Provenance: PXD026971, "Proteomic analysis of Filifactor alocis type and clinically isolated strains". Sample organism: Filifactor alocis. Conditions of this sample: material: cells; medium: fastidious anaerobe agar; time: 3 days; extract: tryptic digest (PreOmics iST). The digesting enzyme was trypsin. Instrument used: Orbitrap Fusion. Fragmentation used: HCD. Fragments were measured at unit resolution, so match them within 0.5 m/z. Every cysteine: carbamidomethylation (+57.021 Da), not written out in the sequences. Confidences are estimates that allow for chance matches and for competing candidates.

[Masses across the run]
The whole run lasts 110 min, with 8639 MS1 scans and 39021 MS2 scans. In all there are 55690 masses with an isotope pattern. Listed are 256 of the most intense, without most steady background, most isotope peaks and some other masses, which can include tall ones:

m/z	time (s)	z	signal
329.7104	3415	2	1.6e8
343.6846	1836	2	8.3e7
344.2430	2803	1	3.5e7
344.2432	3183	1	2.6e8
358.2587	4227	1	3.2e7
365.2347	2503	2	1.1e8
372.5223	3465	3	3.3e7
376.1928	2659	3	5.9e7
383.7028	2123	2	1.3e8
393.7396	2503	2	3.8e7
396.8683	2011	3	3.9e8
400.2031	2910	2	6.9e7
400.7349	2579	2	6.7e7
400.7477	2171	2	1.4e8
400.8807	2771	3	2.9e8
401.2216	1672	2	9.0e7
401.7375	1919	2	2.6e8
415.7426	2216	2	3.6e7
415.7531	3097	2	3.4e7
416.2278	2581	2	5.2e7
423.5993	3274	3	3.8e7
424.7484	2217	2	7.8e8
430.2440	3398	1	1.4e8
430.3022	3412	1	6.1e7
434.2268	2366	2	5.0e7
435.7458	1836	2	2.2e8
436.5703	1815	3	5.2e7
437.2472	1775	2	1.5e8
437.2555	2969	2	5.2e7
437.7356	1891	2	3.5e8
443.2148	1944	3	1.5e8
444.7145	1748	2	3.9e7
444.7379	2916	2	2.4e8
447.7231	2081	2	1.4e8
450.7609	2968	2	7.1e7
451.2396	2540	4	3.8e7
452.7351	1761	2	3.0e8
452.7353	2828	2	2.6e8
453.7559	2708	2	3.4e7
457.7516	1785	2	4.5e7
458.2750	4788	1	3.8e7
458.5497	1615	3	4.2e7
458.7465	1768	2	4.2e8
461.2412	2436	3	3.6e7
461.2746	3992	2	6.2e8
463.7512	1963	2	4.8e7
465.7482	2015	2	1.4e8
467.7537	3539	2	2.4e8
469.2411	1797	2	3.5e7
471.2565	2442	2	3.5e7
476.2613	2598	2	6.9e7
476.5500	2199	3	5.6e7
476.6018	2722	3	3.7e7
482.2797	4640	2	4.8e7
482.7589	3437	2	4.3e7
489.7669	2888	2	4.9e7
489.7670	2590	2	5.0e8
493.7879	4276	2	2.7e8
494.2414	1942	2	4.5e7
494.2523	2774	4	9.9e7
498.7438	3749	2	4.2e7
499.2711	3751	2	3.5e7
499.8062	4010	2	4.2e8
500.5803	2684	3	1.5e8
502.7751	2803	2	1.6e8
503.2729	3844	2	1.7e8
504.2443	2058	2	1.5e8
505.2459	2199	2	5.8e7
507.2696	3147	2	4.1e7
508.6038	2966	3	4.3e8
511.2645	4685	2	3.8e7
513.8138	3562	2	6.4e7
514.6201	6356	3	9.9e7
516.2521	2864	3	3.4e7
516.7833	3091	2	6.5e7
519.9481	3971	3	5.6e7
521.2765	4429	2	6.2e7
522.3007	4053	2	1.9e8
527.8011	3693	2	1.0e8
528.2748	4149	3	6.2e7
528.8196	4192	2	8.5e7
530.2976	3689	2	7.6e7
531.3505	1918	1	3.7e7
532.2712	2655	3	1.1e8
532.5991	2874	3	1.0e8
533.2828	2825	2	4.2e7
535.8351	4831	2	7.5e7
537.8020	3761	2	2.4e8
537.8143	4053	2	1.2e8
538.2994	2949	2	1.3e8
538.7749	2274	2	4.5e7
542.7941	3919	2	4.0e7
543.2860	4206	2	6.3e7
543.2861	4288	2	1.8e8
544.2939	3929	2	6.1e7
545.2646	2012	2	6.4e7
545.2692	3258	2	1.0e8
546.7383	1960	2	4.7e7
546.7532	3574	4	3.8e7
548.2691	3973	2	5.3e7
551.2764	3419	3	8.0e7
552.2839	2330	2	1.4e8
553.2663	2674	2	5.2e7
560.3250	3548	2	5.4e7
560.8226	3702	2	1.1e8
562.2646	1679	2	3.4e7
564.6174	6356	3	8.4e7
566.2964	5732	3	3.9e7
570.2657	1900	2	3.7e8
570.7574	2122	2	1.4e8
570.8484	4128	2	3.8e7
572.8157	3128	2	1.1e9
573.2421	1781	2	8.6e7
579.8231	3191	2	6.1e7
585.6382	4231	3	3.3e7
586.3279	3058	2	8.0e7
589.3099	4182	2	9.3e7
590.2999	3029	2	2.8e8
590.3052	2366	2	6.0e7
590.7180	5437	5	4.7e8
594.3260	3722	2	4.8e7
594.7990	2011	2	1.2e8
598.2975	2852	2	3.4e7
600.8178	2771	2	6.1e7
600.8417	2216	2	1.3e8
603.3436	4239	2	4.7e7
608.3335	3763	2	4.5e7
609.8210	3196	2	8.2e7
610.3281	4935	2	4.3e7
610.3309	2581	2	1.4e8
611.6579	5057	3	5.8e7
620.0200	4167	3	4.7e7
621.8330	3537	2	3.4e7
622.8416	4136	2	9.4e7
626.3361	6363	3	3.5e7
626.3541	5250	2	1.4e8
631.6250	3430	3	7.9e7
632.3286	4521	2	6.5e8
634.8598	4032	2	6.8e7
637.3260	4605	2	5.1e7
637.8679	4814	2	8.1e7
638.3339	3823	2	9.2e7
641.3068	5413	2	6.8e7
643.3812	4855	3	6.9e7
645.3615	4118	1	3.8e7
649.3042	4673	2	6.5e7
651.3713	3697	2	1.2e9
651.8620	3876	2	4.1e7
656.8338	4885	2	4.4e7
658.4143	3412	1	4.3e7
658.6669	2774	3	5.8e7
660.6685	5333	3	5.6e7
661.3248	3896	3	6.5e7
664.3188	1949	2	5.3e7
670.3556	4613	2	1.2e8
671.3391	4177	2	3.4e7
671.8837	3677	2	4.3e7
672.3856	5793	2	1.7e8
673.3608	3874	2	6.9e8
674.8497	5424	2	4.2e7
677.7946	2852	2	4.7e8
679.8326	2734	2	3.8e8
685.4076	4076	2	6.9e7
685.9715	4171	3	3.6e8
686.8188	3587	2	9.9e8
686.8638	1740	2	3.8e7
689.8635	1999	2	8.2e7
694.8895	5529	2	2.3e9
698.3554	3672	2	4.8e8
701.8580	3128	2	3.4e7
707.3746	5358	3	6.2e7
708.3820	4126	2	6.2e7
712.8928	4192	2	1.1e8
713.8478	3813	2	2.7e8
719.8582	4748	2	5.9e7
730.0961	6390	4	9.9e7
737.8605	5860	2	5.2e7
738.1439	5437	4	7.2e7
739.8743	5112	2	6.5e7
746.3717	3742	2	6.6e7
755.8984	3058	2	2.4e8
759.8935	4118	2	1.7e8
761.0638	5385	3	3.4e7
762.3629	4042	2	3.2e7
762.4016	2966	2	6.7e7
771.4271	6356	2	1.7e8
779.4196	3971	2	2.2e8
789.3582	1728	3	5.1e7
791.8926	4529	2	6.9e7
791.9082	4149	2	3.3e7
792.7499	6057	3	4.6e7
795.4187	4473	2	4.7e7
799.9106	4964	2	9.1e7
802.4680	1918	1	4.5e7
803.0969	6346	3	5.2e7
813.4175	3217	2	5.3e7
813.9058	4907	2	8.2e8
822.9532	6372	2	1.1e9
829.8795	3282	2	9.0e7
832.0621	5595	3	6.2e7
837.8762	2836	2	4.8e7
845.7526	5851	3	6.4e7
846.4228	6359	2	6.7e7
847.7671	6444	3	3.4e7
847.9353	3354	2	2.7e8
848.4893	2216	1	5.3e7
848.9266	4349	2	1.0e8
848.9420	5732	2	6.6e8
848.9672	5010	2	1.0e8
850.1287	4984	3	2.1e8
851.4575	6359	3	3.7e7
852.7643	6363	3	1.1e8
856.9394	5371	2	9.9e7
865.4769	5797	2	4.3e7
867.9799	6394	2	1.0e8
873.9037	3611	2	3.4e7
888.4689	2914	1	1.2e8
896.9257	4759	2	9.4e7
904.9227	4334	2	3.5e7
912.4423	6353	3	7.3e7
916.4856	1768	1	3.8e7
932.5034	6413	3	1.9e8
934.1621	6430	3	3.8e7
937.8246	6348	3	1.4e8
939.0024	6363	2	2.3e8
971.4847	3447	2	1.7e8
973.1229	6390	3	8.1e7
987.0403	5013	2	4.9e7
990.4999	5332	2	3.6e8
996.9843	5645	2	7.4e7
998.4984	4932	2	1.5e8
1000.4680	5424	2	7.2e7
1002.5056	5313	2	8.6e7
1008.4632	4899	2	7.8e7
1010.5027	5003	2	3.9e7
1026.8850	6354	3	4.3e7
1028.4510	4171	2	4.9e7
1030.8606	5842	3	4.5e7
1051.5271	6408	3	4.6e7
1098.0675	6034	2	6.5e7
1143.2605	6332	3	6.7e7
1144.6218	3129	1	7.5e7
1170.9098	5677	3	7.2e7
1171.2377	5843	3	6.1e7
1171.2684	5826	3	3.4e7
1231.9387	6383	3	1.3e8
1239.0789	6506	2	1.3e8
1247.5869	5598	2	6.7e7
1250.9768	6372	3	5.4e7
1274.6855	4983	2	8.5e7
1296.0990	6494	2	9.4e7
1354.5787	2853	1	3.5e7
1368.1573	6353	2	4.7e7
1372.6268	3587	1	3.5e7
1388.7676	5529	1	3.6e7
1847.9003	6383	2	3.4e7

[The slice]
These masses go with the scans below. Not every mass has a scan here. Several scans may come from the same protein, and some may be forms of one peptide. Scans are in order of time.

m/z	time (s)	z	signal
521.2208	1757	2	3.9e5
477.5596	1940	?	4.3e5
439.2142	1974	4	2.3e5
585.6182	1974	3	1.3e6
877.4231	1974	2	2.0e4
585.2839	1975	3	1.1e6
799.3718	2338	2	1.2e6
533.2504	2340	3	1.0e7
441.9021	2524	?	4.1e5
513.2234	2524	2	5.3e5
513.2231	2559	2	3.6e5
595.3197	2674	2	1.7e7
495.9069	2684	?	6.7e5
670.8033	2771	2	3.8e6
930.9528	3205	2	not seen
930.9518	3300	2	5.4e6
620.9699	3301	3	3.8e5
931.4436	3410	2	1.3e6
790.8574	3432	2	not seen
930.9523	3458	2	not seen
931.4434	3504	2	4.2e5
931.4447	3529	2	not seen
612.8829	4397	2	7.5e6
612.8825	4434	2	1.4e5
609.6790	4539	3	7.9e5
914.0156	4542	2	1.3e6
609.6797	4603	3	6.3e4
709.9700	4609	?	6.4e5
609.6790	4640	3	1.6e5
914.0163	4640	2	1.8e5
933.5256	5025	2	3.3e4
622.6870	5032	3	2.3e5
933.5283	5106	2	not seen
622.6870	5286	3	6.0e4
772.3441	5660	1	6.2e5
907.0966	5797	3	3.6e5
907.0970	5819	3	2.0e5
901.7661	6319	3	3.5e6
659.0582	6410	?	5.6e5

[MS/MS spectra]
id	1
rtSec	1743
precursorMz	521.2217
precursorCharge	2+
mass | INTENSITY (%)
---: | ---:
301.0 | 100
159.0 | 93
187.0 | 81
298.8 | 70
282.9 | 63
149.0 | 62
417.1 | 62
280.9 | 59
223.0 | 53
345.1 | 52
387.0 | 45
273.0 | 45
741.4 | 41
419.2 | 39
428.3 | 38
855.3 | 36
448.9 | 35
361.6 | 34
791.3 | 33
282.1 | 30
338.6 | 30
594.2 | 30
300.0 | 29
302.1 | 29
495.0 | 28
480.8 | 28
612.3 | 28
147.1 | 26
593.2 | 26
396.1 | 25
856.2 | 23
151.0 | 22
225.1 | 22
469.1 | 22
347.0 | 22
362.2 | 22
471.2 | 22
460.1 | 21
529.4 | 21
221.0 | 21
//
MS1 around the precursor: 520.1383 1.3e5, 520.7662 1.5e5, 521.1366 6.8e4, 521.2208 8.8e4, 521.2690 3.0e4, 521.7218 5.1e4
Top candidate: DADM(+15.99)TM(+15.99)LGR
Estimated confidence: probable, 95%
Fragment assignments:
mz,ion
345.1,y3+
593.2,y5+
855.3,y7+
428.3,y7++
187.0,b2+
159.0,a2+
856.2,y7+ isotope

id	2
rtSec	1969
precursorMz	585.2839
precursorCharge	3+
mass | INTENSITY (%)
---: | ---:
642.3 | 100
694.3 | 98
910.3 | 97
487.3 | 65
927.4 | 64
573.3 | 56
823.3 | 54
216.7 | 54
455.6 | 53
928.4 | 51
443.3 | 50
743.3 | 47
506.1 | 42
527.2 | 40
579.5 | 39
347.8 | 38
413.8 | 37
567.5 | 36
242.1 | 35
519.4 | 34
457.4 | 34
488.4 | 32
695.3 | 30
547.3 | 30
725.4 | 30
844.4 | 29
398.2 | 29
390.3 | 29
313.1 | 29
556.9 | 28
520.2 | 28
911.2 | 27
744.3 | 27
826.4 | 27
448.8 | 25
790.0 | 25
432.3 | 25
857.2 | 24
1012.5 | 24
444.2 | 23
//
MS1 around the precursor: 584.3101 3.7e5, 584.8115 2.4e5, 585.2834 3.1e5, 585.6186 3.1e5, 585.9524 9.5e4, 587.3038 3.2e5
Top candidate: RQIEDTTSEFDREK
Estimated confidence: confident, 99%
Fragment assignments:
mz,ion
432.3,y3+
216.7,y3++
547.3,y4+
694.3,y5+
347.8,y5++
823.3,y6+
910.3,y7+
455.6,y7++
506.1,y8++
556.9,y9++
398.2,b3+
527.2,b4+
642.3,b5+
743.3,b6+
844.4,b7+
725.4,b6-H2O+
826.4,b7-H2O+
579.5,parent-H2O+++
695.3,y5+ isotope
744.3,b6+ isotope
911.2,y7+ isotope

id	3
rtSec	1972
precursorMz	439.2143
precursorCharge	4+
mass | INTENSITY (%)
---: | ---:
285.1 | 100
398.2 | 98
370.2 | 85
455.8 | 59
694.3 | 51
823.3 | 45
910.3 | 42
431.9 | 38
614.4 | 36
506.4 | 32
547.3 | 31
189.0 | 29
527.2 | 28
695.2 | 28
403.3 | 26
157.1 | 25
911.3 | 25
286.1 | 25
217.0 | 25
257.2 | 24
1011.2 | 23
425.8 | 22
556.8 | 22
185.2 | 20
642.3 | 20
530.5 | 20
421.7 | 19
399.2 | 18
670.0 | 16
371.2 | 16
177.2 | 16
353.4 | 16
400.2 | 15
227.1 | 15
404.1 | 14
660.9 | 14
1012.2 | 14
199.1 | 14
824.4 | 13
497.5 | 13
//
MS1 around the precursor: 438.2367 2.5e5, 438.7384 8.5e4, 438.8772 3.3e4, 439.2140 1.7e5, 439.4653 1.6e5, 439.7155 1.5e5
The same neutral mass as scan 2, at another charge and at about the same time. Shared peaks include scan 2's y3+, y4+, y5+, y6+, y7+, y7++, y8++ and y9++.
Top candidate: RQIEDTTSEFDREK
Estimated confidence: confident, 99%
Fragment assignments:
mz,ion
431.9,y3+
547.3,y4+
694.3,y5+
823.3,y6+
910.3,y7+
455.8,y7++
1011.2,y8+
506.4,y8++
556.8,y9++
614.4,y10++
285.1,b2+
398.2,b3+
527.2,b4+
642.3,b5+
257.2,a2+
370.2,a3+
399.2,b3+ isotope
695.2,y5+ isotope
824.4,y6+ isotope
911.3,y7+ isotope
1012.2,y8+ isotope

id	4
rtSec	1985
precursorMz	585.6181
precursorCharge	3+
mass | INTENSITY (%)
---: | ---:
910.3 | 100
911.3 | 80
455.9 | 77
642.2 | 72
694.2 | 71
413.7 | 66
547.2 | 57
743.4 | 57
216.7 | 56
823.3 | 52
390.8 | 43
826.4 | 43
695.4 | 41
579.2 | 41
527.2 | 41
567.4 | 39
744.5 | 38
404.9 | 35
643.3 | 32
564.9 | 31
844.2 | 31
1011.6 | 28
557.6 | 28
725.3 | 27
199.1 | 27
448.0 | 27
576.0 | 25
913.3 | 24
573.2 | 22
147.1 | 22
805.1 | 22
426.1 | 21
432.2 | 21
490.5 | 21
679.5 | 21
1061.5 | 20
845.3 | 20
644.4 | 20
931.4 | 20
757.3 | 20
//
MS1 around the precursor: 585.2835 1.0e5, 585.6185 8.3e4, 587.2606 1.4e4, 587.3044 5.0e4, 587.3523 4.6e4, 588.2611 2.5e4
Top candidate: RQIEDTTSEFDREK isolated at M+1
Estimated confidence: confident, 99%
Fragment assignments:
mz,ion
147.1,y1+
432.2,y3+
216.7,y3++
547.2,y4+
694.2,y5+
823.3,y6+
910.3,y7+
455.9,y7++
490.5,y12+++
527.2,b4+
642.2,b5+
743.4,b6+
844.2,b7+
931.4,b8+
725.3,b6-H2O+
413.7,b7-H2O++
913.3,b8-H2O+
579.2,parent-H2O+++
643.3,b5+ isotope
845.3,b7+ isotope

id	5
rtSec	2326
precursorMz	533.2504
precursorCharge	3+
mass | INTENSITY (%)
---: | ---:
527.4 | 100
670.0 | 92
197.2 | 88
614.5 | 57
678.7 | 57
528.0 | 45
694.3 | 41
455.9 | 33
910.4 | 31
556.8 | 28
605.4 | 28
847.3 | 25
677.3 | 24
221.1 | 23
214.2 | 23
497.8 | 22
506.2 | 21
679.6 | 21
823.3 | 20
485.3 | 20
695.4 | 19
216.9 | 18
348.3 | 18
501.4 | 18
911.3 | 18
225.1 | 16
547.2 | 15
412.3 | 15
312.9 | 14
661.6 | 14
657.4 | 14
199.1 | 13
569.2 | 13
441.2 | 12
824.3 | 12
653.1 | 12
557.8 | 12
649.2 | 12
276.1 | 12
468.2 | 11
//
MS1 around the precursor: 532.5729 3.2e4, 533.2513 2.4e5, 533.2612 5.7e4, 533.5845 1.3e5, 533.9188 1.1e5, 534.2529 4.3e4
Against scan 3, the neutral mass is about 156.10 Da lighter. Recurring here: scan 3's y4+, y5+, y6+, y7+, y7++, y8++, y9++ and y10++. Moved by the same mass: scan 3's y3+ to 276.1 (y2+ here).
Top candidate: QIEDTTSEFDREK
Estimated confidence: confident, 99%
Fragment assignments:
mz,ion
276.1,y2+
547.2,y4+
694.3,y5+
823.3,y6+
412.3,y6++
910.4,y7+
455.9,y7++
506.2,y8++
556.8,y9++
614.5,y10++
678.7,y11++
661.6,b11++
677.3,y5-NH3+
605.4,y10-H2O++
225.1,b2-NH3+
468.2,b4-H2O+
569.2,b5-H2O+
214.2,a2+
527.4,parent-H2O+++
695.4,y5+ isotope
824.3,y6+ isotope
911.3,y7+ isotope

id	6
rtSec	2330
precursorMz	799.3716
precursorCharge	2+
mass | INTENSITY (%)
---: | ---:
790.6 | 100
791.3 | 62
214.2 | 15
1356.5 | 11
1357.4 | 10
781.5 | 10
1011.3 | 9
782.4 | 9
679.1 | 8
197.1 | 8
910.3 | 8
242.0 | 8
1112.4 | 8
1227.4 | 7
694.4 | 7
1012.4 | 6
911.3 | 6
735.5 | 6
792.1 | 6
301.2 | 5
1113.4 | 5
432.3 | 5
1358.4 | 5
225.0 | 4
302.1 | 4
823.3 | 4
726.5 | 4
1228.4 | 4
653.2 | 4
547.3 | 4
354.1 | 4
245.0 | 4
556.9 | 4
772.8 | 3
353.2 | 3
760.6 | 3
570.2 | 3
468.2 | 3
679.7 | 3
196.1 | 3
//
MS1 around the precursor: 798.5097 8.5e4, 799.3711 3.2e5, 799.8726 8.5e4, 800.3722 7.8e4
Same neutral mass as scan 5, at another charge and at about the same time. Shared peaks include scan 5's y4+, y5+, y6+, y7+, y9++ and y11++.
Top candidate: QIEDTTSEFDREK
Estimated confidence: confident, 99%
Fragment assignments:
mz,ion
432.3,y3+
547.3,y4+
694.4,y5+
823.3,y6+
910.3,y7+
1011.3,y8+
1112.4,y9+
556.9,y9++
1227.4,y10+
1356.5,y11+
679.1,y11++
242.0,b2+
225.0,b2-NH3+
354.1,b3-NH3+
468.2,b4-H2O+
570.2,b5-NH3+
214.2,a2+
790.6,parent-H2O++
791.3,parent-NH3++
1012.4,y8+ isotope
1113.4,y9+ isotope
1228.4,y10+ isotope
1357.4,y11+ isotope

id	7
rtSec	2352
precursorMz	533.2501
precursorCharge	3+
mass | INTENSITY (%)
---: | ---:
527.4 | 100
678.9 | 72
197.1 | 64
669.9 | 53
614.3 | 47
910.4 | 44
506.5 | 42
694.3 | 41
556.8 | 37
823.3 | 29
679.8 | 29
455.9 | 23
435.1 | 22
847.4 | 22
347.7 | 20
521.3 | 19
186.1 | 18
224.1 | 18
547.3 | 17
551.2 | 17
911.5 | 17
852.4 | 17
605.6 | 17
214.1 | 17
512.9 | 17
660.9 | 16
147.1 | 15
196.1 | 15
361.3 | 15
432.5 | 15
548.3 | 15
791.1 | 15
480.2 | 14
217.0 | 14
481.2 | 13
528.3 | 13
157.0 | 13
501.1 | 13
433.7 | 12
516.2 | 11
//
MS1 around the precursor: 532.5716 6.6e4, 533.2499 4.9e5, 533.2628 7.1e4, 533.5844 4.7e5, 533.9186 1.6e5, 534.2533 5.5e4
Same neutral mass as scan 6, at another charge and at about the same time. Shared peaks include that scan's y3+, y4+, y5+, y6+, y7+, y9++ and y11++.
Top candidate: QIEDTTSEFDREK
Estimated confidence: confident, 99%
Fragment assignments:
mz,ion
147.1,y1+
432.5,y3+
547.3,y4+
694.3,y5+
347.7,y5++
823.3,y6+
910.4,y7+
455.9,y7++
506.5,y8++
556.8,y9++
614.3,y10++
678.9,y11++
224.1,b2-H2O+
214.1,a2+
527.4,parent-H2O+++
911.5,y7+ isotope

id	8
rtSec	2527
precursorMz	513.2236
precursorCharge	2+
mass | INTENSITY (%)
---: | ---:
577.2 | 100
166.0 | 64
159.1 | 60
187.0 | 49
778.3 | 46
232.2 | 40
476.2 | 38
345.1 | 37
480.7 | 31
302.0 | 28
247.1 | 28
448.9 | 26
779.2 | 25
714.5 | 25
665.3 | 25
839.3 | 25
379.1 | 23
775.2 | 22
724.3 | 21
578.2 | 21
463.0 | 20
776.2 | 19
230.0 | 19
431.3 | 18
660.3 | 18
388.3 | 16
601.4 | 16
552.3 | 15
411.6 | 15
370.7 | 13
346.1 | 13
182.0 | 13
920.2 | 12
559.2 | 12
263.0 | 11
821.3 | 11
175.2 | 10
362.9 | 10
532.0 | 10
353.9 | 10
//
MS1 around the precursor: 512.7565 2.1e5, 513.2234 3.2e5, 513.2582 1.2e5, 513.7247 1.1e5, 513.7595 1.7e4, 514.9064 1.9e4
Compared with scan 1, the neutral mass is about 16.00 Da lighter. The peaks in common include scan 1's b2+ and y3+. Moved by the same mass: that scan's y5+ to 577.2, y7+ to 839.3.
Top candidate: DADM(+15.99)TMLGR
Estimated confidence: confident, 99%
Fragment assignments:
mz,ion
175.2,y1+
232.2,y2+
345.1,y3+
476.2,y4+
577.2,y5+
724.3,y6+
362.9,y6++
839.3,y7+
187.0,b2+
302.0,b3+
559.2,y5-H2O+
821.3,y7-H2O+
159.1,a2+
578.2,y5+ isotope

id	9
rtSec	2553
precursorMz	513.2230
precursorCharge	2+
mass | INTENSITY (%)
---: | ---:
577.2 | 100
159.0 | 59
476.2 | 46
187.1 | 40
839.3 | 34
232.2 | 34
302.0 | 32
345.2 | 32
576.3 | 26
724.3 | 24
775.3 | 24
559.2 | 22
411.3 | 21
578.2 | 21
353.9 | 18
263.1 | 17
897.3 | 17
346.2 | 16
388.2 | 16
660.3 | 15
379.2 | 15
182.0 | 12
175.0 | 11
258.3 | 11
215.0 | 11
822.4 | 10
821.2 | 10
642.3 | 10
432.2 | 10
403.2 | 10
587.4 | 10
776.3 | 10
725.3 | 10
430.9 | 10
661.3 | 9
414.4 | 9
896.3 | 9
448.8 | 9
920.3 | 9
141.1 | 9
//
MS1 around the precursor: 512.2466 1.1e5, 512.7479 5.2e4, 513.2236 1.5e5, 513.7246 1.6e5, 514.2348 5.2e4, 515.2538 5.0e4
The same precursor as scan 8 and at about the same time. Shared peaks include scan 8's b3+, y1+, y2+, y3+, y4+, y5+, y6+ and y7+.
Top candidate: DADM(+15.99)TMLGR
Estimated confidence: confident, 99%
Fragment assignments:
mz,ion
175.0,y1+
232.2,y2+
345.2,y3+
476.2,y4+
577.2,y5+
724.3,y6+
839.3,y7+
187.1,b2+
302.0,b3+
215.0,y2-NH3+
559.2,y5-H2O+
159.0,a2+
578.2,y5+ isotope
725.3,y6+ isotope

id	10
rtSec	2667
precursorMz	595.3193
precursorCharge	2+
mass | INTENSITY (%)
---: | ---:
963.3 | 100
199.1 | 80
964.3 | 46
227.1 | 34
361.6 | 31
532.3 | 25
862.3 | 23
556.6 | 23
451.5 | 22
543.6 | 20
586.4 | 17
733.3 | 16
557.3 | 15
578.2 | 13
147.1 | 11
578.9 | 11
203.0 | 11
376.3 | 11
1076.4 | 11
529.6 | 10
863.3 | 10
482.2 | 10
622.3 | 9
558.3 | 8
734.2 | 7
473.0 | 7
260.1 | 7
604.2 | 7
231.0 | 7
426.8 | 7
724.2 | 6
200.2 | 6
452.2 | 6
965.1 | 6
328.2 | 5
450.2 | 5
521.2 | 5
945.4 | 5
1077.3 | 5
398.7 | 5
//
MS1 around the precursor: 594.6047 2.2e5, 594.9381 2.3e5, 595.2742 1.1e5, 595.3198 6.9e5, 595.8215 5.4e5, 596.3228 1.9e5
Top candidate: LLTEENTEIK
Estimated confidence: confident, 99%
Fragment assignments:
mz,ion
147.1,y1+
260.1,y2+
604.2,y5+
733.3,y6+
862.3,y7+
963.3,y8+
482.2,y8++
1076.4,y9+
227.1,b2+
328.2,b3+
945.4,y8-H2O+
199.1,a2+
734.2,y6+ isotope
863.3,y7+ isotope
964.3,y8+ isotope
1077.3,y9+ isotope

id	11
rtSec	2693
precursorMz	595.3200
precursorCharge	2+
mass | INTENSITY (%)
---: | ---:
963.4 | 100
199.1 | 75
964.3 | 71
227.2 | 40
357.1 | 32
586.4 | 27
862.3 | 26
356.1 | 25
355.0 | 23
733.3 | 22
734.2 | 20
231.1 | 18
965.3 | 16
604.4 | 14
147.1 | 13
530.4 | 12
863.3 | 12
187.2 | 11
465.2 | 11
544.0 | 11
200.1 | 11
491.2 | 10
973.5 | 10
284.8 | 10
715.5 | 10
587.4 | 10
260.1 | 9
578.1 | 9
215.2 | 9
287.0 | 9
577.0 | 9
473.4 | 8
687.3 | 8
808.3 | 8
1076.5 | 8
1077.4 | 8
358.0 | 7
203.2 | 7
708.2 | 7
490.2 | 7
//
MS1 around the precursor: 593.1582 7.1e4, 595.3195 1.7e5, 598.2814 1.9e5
The same precursor as scan 10 and at about the same time. Recurring here: scan 10's b2+, y1+, y2+, y5+, y6+, y7+, y8+ and y9+.
Top candidate: LLTEENTEIK
Estimated confidence: confident, 99%
Fragment assignments:
mz,ion
147.1,y1+
260.1,y2+
490.2,y4+
604.4,y5+
733.3,y6+
862.3,y7+
963.4,y8+
1076.5,y9+
227.2,b2+
199.1,a2+
863.3,y7+ isotope
964.3,y8+ isotope

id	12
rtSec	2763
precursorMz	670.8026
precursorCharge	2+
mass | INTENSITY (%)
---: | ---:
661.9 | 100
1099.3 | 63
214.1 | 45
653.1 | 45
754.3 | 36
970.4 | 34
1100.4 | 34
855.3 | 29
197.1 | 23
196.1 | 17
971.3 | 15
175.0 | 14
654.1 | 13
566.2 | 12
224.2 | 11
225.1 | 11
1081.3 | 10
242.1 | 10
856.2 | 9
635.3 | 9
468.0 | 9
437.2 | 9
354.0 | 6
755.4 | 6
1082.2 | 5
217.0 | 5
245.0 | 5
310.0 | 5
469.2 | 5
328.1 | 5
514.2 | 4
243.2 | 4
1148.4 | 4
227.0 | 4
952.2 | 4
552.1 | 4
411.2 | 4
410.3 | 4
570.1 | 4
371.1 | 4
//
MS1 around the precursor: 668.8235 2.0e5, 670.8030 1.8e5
Against scan 7, the neutral mass is about 257.14 Da lighter. Moved by the same mass: that scan's y3+ to 175.0 (y1+ here), y5+ to 437.2 (y3+ here), y6+ to 566.2 (y4+ here), y7+ to 653.1 (y5+ here).
Top candidate: QIEDTTSEFDR
Estimated confidence: confident, 99%
Fragment assignments:
mz,ion
175.0,y1+
437.2,y3+
566.2,y4+
653.1,y5+
754.3,y6+
855.3,y7+
970.4,y8+
1099.3,y9+
242.1,b2+
371.1,b3+
635.3,y5-H2O+
952.2,y8-H2O+
1081.3,y9-H2O+
224.2,b2-H2O+
354.0,b3-NH3+
468.0,b4-H2O+
570.1,b5-NH3+
1148.4,b10-H2O+
214.1,a2+
661.9,parent-H2O++
654.1,y5+ isotope
755.4,y6+ isotope
856.2,y7+ isotope
971.3,y8+ isotope
1082.2,y9-H2O+ isotope
1100.4,y9+ isotope

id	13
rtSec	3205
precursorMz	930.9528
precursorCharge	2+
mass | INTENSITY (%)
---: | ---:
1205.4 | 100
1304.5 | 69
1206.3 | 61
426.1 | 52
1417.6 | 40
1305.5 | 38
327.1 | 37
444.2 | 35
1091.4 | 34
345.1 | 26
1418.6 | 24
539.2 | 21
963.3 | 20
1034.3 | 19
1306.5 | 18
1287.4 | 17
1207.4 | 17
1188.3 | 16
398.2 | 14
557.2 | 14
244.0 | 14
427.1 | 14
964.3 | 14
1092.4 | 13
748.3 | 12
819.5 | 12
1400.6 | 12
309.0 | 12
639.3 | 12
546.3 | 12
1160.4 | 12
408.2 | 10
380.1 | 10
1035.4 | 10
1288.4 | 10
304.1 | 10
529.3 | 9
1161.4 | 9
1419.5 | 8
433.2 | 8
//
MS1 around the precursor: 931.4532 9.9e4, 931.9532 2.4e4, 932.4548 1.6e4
Top candidate: ENTVIVNGAGSASDIEER
Estimated confidence: confident, 99%
Fragment assignments:
mz,ion
304.1,y2+
433.2,y3+
748.3,y6+
819.5,y7+
963.3,y9+
1034.3,y10+
1091.4,y11+
1205.4,y12+
1304.5,y13+
1417.6,y14+
244.0,b2+
345.1,b3+
444.2,b4+
557.2,b5+
327.1,b3-H2O+
426.1,b4-H2O+
539.2,b5-H2O+
639.3,b6-NH3+
529.3,a5+
546.3,y4+ or y11++
1287.4,y13-NH3+ or a14+
1400.6,a15+ or y14-NH3+
964.3,y9+ isotope
1035.4,y10+ isotope
1092.4,y11+ isotope
1206.3,y12+ isotope
1305.5,y13+ isotope
1418.6,y14+ isotope

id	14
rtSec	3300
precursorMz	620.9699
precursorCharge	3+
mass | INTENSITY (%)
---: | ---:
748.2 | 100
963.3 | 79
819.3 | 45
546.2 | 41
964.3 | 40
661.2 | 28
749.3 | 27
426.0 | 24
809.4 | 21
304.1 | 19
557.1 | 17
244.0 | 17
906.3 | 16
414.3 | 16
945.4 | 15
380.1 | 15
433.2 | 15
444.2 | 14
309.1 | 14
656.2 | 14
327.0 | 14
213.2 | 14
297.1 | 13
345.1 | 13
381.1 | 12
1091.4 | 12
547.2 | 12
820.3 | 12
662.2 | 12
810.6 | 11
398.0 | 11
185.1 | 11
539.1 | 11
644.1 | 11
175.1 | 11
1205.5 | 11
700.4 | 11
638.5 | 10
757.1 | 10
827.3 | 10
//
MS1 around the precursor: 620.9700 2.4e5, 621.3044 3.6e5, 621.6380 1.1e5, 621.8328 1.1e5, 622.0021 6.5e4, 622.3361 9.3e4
The same neutral mass as scan 13, in a different charge state, but 2 min later. The peaks in common include scan 13's b4+, y2+, y3+, y6+, y7+, y9+, y11+ and y12+.
Top candidate: ENTVIVNGAGSASDIEER
Estimated confidence: confident, 99%
Fragment assignments:
mz,ion
175.1,y1+
304.1,y2+
433.2,y3+
546.2,y4+
661.2,y5+
748.2,y6+
819.3,y7+
906.3,y8+
963.3,y9+
1091.4,y11+
1205.5,y12+
809.4,y16++
244.0,b2+
345.1,b3+
444.2,b4+
656.2,b6+
827.3,b8+
414.3,b8++
700.4,y14-H2O++
327.0,b3-H2O+
426.0,b4-H2O+
539.1,b5-H2O+
557.1,b12++ or b5+
547.2,y4+ isotope
662.2,y5+ isotope
749.3,y6+ isotope
820.3,y7+ isotope
964.3,y9+ isotope

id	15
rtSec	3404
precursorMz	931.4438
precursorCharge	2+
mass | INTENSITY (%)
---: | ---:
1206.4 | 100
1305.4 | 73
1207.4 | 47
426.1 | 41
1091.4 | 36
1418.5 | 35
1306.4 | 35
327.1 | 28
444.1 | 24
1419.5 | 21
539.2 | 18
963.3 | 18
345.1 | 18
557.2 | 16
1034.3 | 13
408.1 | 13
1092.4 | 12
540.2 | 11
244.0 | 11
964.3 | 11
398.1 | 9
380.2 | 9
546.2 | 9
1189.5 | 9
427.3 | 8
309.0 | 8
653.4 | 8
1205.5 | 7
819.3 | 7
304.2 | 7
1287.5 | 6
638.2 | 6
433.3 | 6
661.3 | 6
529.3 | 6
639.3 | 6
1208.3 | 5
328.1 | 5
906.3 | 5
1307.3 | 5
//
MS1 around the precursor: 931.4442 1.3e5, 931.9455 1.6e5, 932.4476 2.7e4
Compared with scan 13, the neutral mass is about 0.98 Da heavier. Recurring here: that scan's b4+, b5+, y2+, y3+, y7+, y9+, y10+ and y11+.
Top candidate: ENTVIVN(+0.98)GAGSASDIEER
Estimated confidence: confident, 98%
Fragment assignments:
mz,ion
304.2,y2+
433.3,y3+
546.2,y4+
661.3,y5+
819.3,y7+
906.3,y8+
963.3,y9+
1034.3,y10+
1091.4,y11+
1206.4,y12+
1305.4,y13+
653.4,y13++
1418.5,y14+
244.0,b2+
345.1,b3+
444.1,b4+
557.2,b5+
1189.5,y12-NH3+
1287.5,y13-H2O+
327.1,b3-H2O+
426.1,b4-H2O+
539.2,b5-H2O+
638.2,b6-H2O+
427.3,b4-H2O+ isotope
964.3,y9+ isotope
1092.4,y11+ isotope
1207.4,y12+ isotope
1306.4,y13+ isotope
1419.5,y14+ isotope

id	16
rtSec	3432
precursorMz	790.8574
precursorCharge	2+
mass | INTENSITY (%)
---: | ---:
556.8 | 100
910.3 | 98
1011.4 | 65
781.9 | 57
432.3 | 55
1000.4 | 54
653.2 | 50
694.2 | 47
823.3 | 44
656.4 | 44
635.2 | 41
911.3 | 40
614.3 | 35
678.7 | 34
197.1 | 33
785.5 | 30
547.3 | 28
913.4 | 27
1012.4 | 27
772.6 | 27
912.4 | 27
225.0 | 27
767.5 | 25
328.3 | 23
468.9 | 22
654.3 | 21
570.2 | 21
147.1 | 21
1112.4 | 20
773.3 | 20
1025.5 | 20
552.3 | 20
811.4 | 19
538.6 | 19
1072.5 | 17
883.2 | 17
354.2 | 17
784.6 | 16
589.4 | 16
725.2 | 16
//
Relative to scan 7, the neutral mass is about 17.03 Da lighter. The peaks in common include that scan's y3+, y4+, y5+, y6+, y7+, y9++, y10++ and y11++.
Top candidate: (-17.03)-QIEDTTSEFDREK
Estimated confidence: confident, 99%
Fragment assignments:
mz,ion
147.1,y1+
432.3,y3+
547.3,y4+
694.2,y5+
823.3,y6+
910.3,y7+
1011.4,y8+
1112.4,y9+
556.8,y9++
614.3,y10++
678.7,y11++
225.0,b2+
354.2,b3+
570.2,b5+
552.3,b5-H2O+
197.1,a2+
653.2,b6-H2O+ or b11++
781.9,parent-H2O++
911.3,y7+ isotope
1012.4,y8+ isotope

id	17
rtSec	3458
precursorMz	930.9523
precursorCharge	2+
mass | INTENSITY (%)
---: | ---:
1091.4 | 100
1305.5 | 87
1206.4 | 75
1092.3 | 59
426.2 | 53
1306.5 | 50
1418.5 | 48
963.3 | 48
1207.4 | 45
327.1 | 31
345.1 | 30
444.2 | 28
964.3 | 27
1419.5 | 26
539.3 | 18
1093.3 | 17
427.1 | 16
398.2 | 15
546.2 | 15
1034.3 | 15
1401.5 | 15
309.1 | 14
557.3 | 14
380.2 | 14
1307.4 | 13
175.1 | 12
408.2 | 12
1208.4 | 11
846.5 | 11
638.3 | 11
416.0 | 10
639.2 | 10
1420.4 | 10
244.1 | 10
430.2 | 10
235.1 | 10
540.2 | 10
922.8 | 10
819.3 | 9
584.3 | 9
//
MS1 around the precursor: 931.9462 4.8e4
The same precursor as scan 13, but 4 min later. Shared peaks include that scan's b2+, b3+, b4+, b5+, y7+, y9+, y10+ and y11+.
Top candidate: ENTVIVNGAGSASDIEER
Estimated confidence: confident, 99%
Fragment assignments:
mz,ion
175.1,y1+
546.2,y4+
819.3,y7+
963.3,y9+
1034.3,y10+
1091.4,y11+
244.1,b2+
345.1,b3+
444.2,b4+
557.3,b5+
327.1,b3-H2O+
426.2,b4-H2O+
539.3,b5-H2O+
638.3,b6-H2O+
416.0,y3-NH3+ or a4+
922.8,parent-NH3++
964.3,y9+ isotope
1092.3,y11+ isotope

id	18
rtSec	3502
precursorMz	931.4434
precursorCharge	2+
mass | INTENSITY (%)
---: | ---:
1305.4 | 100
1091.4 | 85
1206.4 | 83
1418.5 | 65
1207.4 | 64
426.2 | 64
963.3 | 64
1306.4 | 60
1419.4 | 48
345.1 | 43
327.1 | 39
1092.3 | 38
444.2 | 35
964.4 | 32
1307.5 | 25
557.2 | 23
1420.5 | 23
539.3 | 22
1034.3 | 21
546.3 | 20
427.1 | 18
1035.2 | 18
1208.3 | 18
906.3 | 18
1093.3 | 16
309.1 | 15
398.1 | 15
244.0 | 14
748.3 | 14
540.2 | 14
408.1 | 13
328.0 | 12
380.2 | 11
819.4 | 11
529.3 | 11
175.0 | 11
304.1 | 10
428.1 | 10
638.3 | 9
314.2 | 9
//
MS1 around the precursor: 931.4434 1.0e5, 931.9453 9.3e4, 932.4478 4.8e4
Same precursor as scan 15, but 2 min later. The peaks in common include scan 15's y7+, y8+, y9+, y10+, y11+, y12+, y13+ and y14+.
Top candidate: ENTVIVN(+0.98)GAGSASDIEER
Estimated confidence: probable, 95%
Fragment assignments:
mz,ion
175.0,y1+
304.1,y2+
748.3,y6+
819.4,y7+
906.3,y8+
963.3,y9+
1034.3,y10+
1091.4,y11+
1206.4,y12+
1305.4,y13+
1418.5,y14+
244.0,b2+
345.1,b3+
444.2,b4+
557.2,b5+
327.1,b3-H2O+
426.2,b4-H2O+
539.3,b5-H2O+
638.3,b6-H2O+
546.3,y4+ or y11++
964.4,y9+ isotope
1092.3,y11+ isotope
1207.4,y12+ isotope
1306.4,y13+ isotope
1419.4,y14+ isotope

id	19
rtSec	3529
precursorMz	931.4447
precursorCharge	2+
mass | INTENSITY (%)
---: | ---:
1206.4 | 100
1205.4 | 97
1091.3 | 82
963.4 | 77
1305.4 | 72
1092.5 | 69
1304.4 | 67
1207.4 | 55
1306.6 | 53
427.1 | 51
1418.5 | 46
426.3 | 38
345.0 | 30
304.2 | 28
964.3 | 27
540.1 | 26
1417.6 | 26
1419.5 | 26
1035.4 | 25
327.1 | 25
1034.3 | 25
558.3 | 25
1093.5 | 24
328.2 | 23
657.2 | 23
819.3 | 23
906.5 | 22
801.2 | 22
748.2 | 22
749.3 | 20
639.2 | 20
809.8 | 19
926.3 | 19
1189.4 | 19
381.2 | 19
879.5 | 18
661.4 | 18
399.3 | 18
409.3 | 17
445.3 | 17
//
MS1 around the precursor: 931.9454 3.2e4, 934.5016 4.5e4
The same precursor as scan 15, but 2 min later. A modification may sit on another residue here, which would move the fragments between the two sites. Recurring here: scan 15's y2+, y7+, y8+, y9+, y10+ and y11+.
Top candidate: EN(+0.98)TVIVNGAGSASDIEER
Estimated confidence: likely, 65%
Close rivals: ENTVIVN(+0.98)GAGSASDIEER (unlikely, 15%); something else (unlikely, 20%)
Positional isomers that this scan does not fully resolve.
Fragment assignments (first sequence):
mz,ion
304.2,y2+
748.2,y6+
819.3,y7+
906.5,y8+
963.4,y9+
1034.3,y10+
1091.3,y11+
1205.4,y12+
1304.4,y13+
1417.6,y14+
809.8,y16++
558.3,b5+
657.2,b6+
801.2,y7-H2O+
427.1,b4-H2O+
540.1,b5-H2O+
639.2,b6-H2O+
964.3,y9+ isotope
1092.5,y11+ isotope

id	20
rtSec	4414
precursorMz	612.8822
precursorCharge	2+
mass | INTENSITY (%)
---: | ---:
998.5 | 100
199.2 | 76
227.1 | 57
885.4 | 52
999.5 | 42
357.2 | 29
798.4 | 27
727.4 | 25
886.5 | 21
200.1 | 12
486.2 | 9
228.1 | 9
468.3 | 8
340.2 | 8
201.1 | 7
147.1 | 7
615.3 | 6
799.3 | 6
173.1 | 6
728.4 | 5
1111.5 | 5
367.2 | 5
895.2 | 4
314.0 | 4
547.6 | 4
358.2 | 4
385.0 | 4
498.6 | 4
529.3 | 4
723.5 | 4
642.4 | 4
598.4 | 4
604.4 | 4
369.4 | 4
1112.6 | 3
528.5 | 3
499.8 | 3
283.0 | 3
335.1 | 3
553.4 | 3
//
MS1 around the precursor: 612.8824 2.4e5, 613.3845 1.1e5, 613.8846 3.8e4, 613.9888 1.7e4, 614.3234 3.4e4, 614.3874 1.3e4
Top candidate: IILSALQEPLK
Estimated confidence: confident, 99%
Fragment assignments:
mz,ion
147.1,y1+
357.2,y3+
486.2,y4+
727.4,y6+
798.4,y7+
885.4,y8+
998.5,y9+
1111.5,y10+
227.1,b2+
340.2,b3+
468.3,y4-H2O+
199.2,a2+
358.2,y3+ isotope
728.4,y6+ isotope
799.3,y7+ isotope
886.5,y8+ isotope
999.5,y9+ isotope
1112.6,y10+ isotope

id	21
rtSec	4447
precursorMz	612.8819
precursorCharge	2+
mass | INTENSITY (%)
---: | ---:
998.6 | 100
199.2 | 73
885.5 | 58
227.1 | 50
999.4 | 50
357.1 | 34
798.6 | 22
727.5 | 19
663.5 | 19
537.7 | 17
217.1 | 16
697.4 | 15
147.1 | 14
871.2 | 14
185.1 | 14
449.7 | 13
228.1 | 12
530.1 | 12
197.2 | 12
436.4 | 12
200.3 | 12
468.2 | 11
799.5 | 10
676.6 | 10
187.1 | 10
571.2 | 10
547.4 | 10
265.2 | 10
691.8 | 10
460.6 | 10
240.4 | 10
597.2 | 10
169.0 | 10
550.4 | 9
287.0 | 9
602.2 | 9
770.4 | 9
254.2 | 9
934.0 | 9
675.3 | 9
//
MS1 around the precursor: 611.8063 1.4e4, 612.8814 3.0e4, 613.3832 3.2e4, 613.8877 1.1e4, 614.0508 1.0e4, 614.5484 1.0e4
Same precursor as scan 20. Recurring here: scan 20's b2+, y1+, y3+, y6+, y7+, y8+ and y9+.
Top candidate: IILSALQEPLK
Estimated confidence: confident, 99%
Fragment assignments:
mz,ion
147.1,y1+
357.1,y3+
727.5,y6+
798.6,y7+
885.5,y8+
998.6,y9+
227.1,b2+
468.2,y4-H2O+
199.2,a2+
799.5,y7+ isotope
999.4,y9+ isotope

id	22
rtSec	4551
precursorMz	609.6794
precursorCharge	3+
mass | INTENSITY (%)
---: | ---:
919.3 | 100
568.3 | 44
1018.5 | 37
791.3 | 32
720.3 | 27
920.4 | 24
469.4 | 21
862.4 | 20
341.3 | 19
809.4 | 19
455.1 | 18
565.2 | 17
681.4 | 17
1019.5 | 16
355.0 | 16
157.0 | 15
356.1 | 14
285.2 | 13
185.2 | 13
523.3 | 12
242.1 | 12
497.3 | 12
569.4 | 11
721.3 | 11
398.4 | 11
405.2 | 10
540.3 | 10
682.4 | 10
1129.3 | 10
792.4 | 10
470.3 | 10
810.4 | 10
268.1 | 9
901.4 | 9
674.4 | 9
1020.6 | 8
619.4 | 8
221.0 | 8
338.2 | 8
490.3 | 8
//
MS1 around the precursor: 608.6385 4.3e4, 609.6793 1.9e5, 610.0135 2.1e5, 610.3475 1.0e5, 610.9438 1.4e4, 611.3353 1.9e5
Top candidate: LAGGVAVIQVGAATETELK
Estimated confidence: confident, 99%
Fragment assignments:
mz,ion
490.3,y4+
619.4,y5+
720.3,y6+
791.3,y7+
862.4,y8+
919.3,y9+
1018.5,y10+
185.2,b2+
242.1,b3+
568.3,b7+
681.4,b8+
341.3,b8++
809.4,b9+
405.2,b9++
455.1,b10++
901.4,y9-H2O+
157.0,a2+
540.3,a7+
569.4,b7+ isotope
682.4,b8+ isotope
721.3,y6+ isotope
792.4,y7+ isotope
810.4,b9+ isotope
920.4,y9+ isotope
1019.5,y10+ isotope

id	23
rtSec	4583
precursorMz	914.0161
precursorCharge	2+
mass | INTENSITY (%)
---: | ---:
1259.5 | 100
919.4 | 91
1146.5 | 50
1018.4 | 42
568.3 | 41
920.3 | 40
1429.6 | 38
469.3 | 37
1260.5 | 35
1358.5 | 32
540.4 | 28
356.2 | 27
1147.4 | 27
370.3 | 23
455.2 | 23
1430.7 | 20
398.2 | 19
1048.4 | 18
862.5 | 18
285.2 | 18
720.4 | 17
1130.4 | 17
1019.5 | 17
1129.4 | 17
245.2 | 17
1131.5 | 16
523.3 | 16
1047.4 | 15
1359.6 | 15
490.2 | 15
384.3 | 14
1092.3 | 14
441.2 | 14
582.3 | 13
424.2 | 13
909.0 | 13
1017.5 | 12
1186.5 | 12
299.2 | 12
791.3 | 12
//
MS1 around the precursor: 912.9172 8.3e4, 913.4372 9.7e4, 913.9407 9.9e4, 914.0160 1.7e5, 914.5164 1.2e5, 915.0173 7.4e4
Same neutral mass as scan 22, in a different charge state. Shared peaks include scan 22's b7+, y4+, y6+, y7+, y8+, y9+ and y10+.
Top candidate: LAGGVAVIQVGAATETELK
Estimated confidence: confident, 99%
Fragment assignments:
mz,ion
490.2,y4+
720.4,y6+
791.3,y7+
862.5,y8+
919.4,y9+
1018.4,y10+
1146.5,y11+
1259.5,y12+
1358.5,y13+
1429.6,y14+
299.2,b4+
398.2,b5+
469.3,b6+
568.3,b7+
1129.4,y11-NH3+
370.3,a5+
441.2,a6+
540.4,a7+
920.3,y9+ isotope
1147.4,y11+ isotope
1260.5,y12+ isotope
1359.6,y13+ isotope
1430.7,y14+ isotope

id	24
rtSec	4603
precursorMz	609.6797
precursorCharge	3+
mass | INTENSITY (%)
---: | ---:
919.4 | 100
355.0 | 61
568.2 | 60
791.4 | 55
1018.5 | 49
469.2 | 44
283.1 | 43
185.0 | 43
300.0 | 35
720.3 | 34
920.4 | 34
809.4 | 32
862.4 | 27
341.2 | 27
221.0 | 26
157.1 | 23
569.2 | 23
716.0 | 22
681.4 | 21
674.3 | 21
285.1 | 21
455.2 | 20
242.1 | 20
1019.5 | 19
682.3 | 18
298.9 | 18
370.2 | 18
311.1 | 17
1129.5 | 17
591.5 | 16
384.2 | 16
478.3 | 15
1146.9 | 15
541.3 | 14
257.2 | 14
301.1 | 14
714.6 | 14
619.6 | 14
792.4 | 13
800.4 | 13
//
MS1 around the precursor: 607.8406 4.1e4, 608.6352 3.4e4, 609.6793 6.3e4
Same neutral mass as scan 23, at another charge and at about the same time. Shared peaks include scan 23's b6+, b7+, y6+, y7+, y8+, y9+ and y10+.
Top candidate: LAGGVAVIQVGAATETELK
Estimated confidence: confident, 99%
Fragment assignments:
mz,ion
720.3,y6+
791.4,y7+
862.4,y8+
919.4,y9+
1018.5,y10+
185.0,b2+
242.1,b3+
469.2,b6+
568.2,b7+
681.4,b8+
341.2,b8++
809.4,b9+
455.2,b10++
1129.5,y11-NH3+
157.1,a2+
370.2,a5+
569.2,b7+ isotope
792.4,y7+ isotope
920.4,y9+ isotope
1019.5,y10+ isotope

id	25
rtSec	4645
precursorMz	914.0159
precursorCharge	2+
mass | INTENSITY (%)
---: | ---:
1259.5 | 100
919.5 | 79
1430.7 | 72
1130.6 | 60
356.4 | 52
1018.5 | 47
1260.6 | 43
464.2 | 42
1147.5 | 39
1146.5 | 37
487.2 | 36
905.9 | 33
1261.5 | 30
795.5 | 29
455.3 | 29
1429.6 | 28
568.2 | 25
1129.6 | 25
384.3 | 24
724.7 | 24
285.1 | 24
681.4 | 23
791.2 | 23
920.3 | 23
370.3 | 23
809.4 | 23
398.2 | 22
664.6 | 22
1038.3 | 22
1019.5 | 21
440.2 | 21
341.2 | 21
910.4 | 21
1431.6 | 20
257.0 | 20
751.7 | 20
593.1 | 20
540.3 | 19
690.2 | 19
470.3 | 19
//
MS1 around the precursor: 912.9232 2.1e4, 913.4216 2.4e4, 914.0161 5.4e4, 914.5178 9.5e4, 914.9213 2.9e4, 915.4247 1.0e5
Same neutral mass as scan 24, at another charge. The peaks in common include that scan's b7+, b8+, b9+, y7+, y9+ and y10+.
Top candidate: LAGGVAVIQVGAATETELK
Estimated confidence: probable, 90%
Fragment assignments:
mz,ion
791.2,y7+
919.5,y9+
1018.5,y10+
1146.5,y11+
1259.5,y12+
1429.6,y14+
398.2,b5+
568.2,b7+
681.4,b8+
809.4,b9+
1129.6,y11-NH3+
370.3,a5+
540.3,a7+
905.9,parent-NH3++
920.3,y9+ isotope
1260.6,y12+ isotope

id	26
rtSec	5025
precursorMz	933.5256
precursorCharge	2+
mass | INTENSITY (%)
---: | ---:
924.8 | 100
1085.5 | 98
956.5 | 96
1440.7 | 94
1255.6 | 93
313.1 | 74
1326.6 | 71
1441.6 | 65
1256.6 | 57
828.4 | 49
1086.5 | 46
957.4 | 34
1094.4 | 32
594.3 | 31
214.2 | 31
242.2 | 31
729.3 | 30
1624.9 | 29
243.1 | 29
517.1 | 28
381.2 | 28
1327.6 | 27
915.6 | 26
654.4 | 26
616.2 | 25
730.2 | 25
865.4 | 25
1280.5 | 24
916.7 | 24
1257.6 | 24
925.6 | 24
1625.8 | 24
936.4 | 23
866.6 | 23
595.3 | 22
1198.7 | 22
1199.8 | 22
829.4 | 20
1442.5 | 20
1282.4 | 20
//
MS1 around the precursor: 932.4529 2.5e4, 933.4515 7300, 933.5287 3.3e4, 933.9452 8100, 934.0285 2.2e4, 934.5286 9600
Top candidate: QIAINAGLEGAVIVENVR
Estimated confidence: confident, 99%
Fragment assignments:
mz,ion
517.1,y4+
616.2,y5+
729.3,y6+
828.4,y7+
956.5,y9+
1085.5,y10+
1198.7,y11+
1255.6,y12+
1326.6,y13+
1440.7,y14+
1624.9,y16+
242.2,b2+
313.1,b3+
594.3,b6-NH3+
214.2,a2+
924.8,parent-H2O++
829.4,y7+ isotope
957.4,y9+ isotope
1086.5,y10+ isotope
1256.6,y12+ isotope
1327.6,y13+ isotope
1441.6,y14+ isotope
1625.8,y16+ isotope

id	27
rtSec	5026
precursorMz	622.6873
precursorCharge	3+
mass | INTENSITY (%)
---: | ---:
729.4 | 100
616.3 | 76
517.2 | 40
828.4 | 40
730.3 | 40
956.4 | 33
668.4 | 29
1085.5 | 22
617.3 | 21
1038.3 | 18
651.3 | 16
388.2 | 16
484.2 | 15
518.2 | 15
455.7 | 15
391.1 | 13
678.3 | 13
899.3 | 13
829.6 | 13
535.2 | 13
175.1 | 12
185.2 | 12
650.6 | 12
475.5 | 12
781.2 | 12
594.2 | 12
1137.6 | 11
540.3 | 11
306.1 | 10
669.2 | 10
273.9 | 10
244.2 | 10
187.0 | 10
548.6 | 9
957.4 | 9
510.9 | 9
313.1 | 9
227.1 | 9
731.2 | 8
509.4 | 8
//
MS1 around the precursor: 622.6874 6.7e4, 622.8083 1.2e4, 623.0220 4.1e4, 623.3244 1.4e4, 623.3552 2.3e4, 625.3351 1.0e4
The same neutral mass as scan 26, in a different charge state and at about the same time. The peaks in common include that scan's b3+, y4+, y5+, y6+, y7+, y9+ and y10+.
Top candidate: QIAINAGLEGAVIVENVR
Estimated confidence: confident, 99%
Fragment assignments:
mz,ion
175.1,y1+
273.9,y2+
388.2,y3+
517.2,y4+
616.3,y5+
729.4,y6+
828.4,y7+
899.3,y8+
956.4,y9+
1085.5,y10+
313.1,b3+
540.3,b5+
668.4,b7+
781.2,b8+
455.7,b9++
484.2,b10++
1038.3,b11+
1137.6,b12+
594.2,b6-NH3+
651.3,b7-NH3+
510.9,b11-H2O++
518.2,y4+ isotope
617.3,y5+ isotope
669.2,b7+ isotope
730.3,y6+ isotope
829.6,y7+ isotope
957.4,y9+ isotope

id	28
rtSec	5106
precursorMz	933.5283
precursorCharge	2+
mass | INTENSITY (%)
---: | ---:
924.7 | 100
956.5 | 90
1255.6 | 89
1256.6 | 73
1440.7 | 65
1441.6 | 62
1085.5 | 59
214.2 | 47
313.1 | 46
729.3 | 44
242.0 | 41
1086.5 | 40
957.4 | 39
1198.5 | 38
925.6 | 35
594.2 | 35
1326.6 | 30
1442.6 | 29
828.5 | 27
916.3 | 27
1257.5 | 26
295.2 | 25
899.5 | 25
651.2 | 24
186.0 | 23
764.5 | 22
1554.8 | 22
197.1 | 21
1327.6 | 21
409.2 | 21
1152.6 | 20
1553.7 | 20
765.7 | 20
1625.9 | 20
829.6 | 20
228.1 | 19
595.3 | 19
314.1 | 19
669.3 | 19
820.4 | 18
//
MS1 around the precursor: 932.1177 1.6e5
The same neutral mass as scan 27, at another charge. Recurring here: scan 27's b3+, y6+, y7+, y8+, y9+ and y10+.
Top candidate: QIAINAGLEGAVIVENVR
Estimated confidence: confident, 99%
Fragment assignments:
mz,ion
729.3,y6+
828.5,y7+
899.5,y8+
956.5,y9+
1085.5,y10+
1198.5,y11+
1255.6,y12+
1326.6,y13+
1440.7,y14+
1553.7,y15+
242.0,b2+
313.1,b3+
295.2,b3-H2O+
409.2,b4-NH3+
594.2,b6-NH3+
651.2,b7-NH3+
214.2,a2+
924.7,parent-H2O++
957.4,y9+ isotope
1086.5,y10+ isotope
1256.6,y12+ isotope
1327.6,y13+ isotope
1441.6,y14+ isotope
1554.8,y15+ isotope

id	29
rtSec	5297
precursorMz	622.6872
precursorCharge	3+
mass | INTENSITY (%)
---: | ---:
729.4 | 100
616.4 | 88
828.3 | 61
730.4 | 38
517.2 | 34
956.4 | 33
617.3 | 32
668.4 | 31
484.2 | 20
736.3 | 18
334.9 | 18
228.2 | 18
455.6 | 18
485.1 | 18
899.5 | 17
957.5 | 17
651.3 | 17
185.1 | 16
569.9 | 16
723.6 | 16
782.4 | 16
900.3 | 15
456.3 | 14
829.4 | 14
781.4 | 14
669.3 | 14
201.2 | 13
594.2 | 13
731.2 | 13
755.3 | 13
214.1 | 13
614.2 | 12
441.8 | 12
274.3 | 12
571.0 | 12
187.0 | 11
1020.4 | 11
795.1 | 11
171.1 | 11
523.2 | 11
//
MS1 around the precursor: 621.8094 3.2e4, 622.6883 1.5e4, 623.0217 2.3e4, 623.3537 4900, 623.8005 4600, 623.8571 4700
The same precursor as scan 27, but 5 min later. Recurring here: that scan's b10++, y2+, y4+, y5+, y6+, y7+, y8+ and y9+.
Top candidate: QIAINAGLEGAVIVENVR
Estimated confidence: confident, 99%
Fragment assignments:
mz,ion
274.3,y2+
517.2,y4+
616.4,y5+
729.4,y6+
828.3,y7+
899.5,y8+
956.4,y9+
668.4,b7+
781.4,b8+
455.6,b9++
484.2,b10++
523.2,b5-NH3+
594.2,b6-NH3+
651.3,b7-NH3+
214.1,a2+
617.3,y5+ isotope
669.3,b7+ isotope
730.4,y6+ isotope
829.4,y7+ isotope
957.5,y9+ isotope

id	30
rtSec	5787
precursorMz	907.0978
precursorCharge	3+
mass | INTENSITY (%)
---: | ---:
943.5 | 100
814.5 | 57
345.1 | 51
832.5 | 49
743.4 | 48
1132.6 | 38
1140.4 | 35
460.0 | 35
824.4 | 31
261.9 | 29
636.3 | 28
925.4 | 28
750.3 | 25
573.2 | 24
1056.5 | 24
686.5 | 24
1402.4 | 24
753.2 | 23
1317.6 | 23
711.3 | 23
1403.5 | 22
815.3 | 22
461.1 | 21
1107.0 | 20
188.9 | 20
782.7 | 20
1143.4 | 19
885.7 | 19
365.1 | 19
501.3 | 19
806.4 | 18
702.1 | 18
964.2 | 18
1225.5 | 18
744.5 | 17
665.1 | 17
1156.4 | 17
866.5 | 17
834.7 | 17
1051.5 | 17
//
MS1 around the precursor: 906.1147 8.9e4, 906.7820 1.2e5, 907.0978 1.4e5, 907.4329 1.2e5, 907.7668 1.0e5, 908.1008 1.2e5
Top candidate: GMGFDAFREEYVNM(+15.99)IEAGIIDPTK
Estimated confidence: probable, 95%
Fragment assignments:
mz,ion
345.1,y3+
460.0,y4+
573.2,y5+
686.5,y6+
743.4,y7+
814.5,y8+
943.5,y9+
1056.5,y10+
1317.6,y12+
1107.0,y19++
188.9,b2+
1140.4,b10+
1402.4,b12+
702.1,b12++
832.5,b14++
925.4,y9-H2O+
365.1,a4+
750.3,b13-NH3++ or b13-H2O++
744.5,y7+ isotope
815.3,y8+ isotope
1403.5,b12+ isotope

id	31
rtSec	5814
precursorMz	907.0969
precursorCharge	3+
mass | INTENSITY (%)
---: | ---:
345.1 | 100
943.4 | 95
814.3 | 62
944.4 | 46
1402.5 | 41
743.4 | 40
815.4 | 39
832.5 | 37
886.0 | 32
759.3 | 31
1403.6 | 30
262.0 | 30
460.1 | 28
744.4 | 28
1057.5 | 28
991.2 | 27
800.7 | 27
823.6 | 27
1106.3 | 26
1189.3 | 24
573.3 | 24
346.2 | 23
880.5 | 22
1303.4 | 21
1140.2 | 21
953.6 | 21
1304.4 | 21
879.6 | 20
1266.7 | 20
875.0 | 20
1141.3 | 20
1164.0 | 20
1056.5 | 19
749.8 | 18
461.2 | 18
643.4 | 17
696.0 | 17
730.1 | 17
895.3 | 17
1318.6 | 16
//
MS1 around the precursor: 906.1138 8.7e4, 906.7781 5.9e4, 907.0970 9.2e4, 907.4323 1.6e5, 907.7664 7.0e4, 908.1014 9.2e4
The same precursor as scan 30 and at about the same time. Shared peaks include that scan's b14++, y3+, y4+, y5+, y7+, y8+, y9+ and y10+.
Top candidate: GMGFDAFREEYVNM(+15.99)IEAGIIDPTK
Estimated confidence: confident, 98%
Fragment assignments:
mz,ion
345.1,y3+
460.1,y4+
573.3,y5+
743.4,y7+
814.3,y8+
943.4,y9+
1056.5,y10+
1106.3,y19++
1164.0,y20++
1303.4,b11+
1402.5,b12+
759.3,b13++
832.5,b14++
953.6,b16++
749.8,b13-H2O++
815.4,y8+ isotope
944.4,y9+ isotope
1304.4,b11+ isotope
1403.6,b12+ isotope

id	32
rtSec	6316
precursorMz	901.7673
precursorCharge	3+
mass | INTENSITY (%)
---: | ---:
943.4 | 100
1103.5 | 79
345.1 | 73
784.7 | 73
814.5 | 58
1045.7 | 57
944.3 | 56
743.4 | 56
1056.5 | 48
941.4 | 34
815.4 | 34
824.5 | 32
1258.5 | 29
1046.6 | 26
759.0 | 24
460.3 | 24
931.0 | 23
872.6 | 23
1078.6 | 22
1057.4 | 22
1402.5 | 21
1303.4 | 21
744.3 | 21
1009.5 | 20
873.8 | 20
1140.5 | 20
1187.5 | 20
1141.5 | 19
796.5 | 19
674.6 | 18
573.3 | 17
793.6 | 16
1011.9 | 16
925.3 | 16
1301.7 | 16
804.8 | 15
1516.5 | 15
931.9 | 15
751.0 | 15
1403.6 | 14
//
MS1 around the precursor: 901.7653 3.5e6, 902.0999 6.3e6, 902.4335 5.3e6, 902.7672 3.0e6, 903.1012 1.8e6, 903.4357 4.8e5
Compared with scan 31, the neutral mass is about 15.99 Da lighter. Recurring here: that scan's b13++, y3+, y4+, y5+, y7+, y8+, y9+ and y10+. Shifted by that mass, divided by the ion's charge: scan 31's b14++ to 824.5.
Top candidate: GMGFDAFREEYVNMIEAGIIDPTK
Estimated confidence: confident, 99%
Fragment assignments:
mz,ion
345.1,y3+
460.3,y4+
573.3,y5+
743.4,y7+
814.5,y8+
943.4,y9+
1056.5,y10+
1187.5,y11+
1301.7,y12+
1258.5,y22++
1140.5,b10+
1303.4,b11+
1402.5,b12+
1516.5,b13+
759.0,b13++
824.5,b14++
1009.5,b18++
796.5,y8-H2O+
744.3,y7+ isotope
815.4,y8+ isotope
944.3,y9+ isotope
1057.4,y10+ isotope
1403.6,b12+ isotope

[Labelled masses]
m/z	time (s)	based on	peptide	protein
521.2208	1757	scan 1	DADM(+15.99)TM(+15.99)LGR	groEL
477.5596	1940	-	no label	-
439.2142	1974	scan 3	RQIEDTTSEFDREK	groEL
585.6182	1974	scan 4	RQIEDTTSEFDREK isolated at M+1	groEL
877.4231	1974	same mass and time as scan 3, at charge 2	RQIEDTTSEFDREK	groEL
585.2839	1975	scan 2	RQIEDTTSEFDREK	groEL
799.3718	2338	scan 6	QIEDTTSEFDREK	groEL
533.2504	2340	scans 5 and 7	QIEDTTSEFDREK	groEL
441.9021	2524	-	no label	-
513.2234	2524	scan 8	DADM(+15.99)TMLGR	groEL
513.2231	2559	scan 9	DADM(+15.99)TMLGR	groEL
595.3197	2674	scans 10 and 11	LLTEENTEIK	groEL
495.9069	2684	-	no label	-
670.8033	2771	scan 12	QIEDTTSEFDR	groEL
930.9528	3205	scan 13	ENTVIVNGAGSASDIEER	groEL
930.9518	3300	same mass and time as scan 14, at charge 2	ENTVIVNGAGSASDIEER	groEL
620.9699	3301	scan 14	ENTVIVNGAGSASDIEER	groEL
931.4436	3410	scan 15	ENTVIVN(+0.98)GAGSASDIEER	groEL
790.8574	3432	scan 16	(-17.03)-QIEDTTSEFDREK	groEL
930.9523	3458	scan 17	ENTVIVNGAGSASDIEER	groEL
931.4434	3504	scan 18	ENTVIVN(+0.98)GAGSASDIEER	groEL
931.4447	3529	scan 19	EN(+0.98)TVIVNGAGSASDIEER (uncertain)	groEL, if the peptide is right
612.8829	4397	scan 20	IILSALQEPLK	groEL
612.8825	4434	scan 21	IILSALQEPLK	groEL
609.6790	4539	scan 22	LAGGVAVIQVGAATETELK	groEL
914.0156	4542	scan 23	LAGGVAVIQVGAATETELK	groEL
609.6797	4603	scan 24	LAGGVAVIQVGAATETELK	groEL
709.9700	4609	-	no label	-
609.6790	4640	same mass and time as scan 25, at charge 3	LAGGVAVIQVGAATETELK	groEL
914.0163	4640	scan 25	LAGGVAVIQVGAATETELK	groEL
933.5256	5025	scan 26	QIAINAGLEGAVIVENVR	groEL
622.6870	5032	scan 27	QIAINAGLEGAVIVENVR	groEL
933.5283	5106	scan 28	QIAINAGLEGAVIVENVR	groEL
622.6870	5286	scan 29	QIAINAGLEGAVIVENVR	groEL
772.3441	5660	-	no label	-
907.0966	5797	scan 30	GMGFDAFREEYVNM(+15.99)IEAGIIDPTK	groEL
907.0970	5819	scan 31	GMGFDAFREEYVNM(+15.99)IEAGIIDPTK	groEL
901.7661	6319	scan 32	GMGFDAFREEYVNMIEAGIIDPTK	groEL
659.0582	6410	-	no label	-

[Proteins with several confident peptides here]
- Scans 1, 2, 3, 4, 5, 6, 7, 8, 9, 10, 11, 12, 13, 14, 15, 16, 17, 18, 20, 21, 22, 23, 24, 25, 26, 27, 28, 29, 30, 31 and 32: 10 peptides of Chaperonin GroEL (groEL, D6GT67). These scans cover residues 309-317, 326-343, 349-362, 370-388, 427-436, 441-469 and 474-497 of its 540 residues. Scan 19 may belong here too.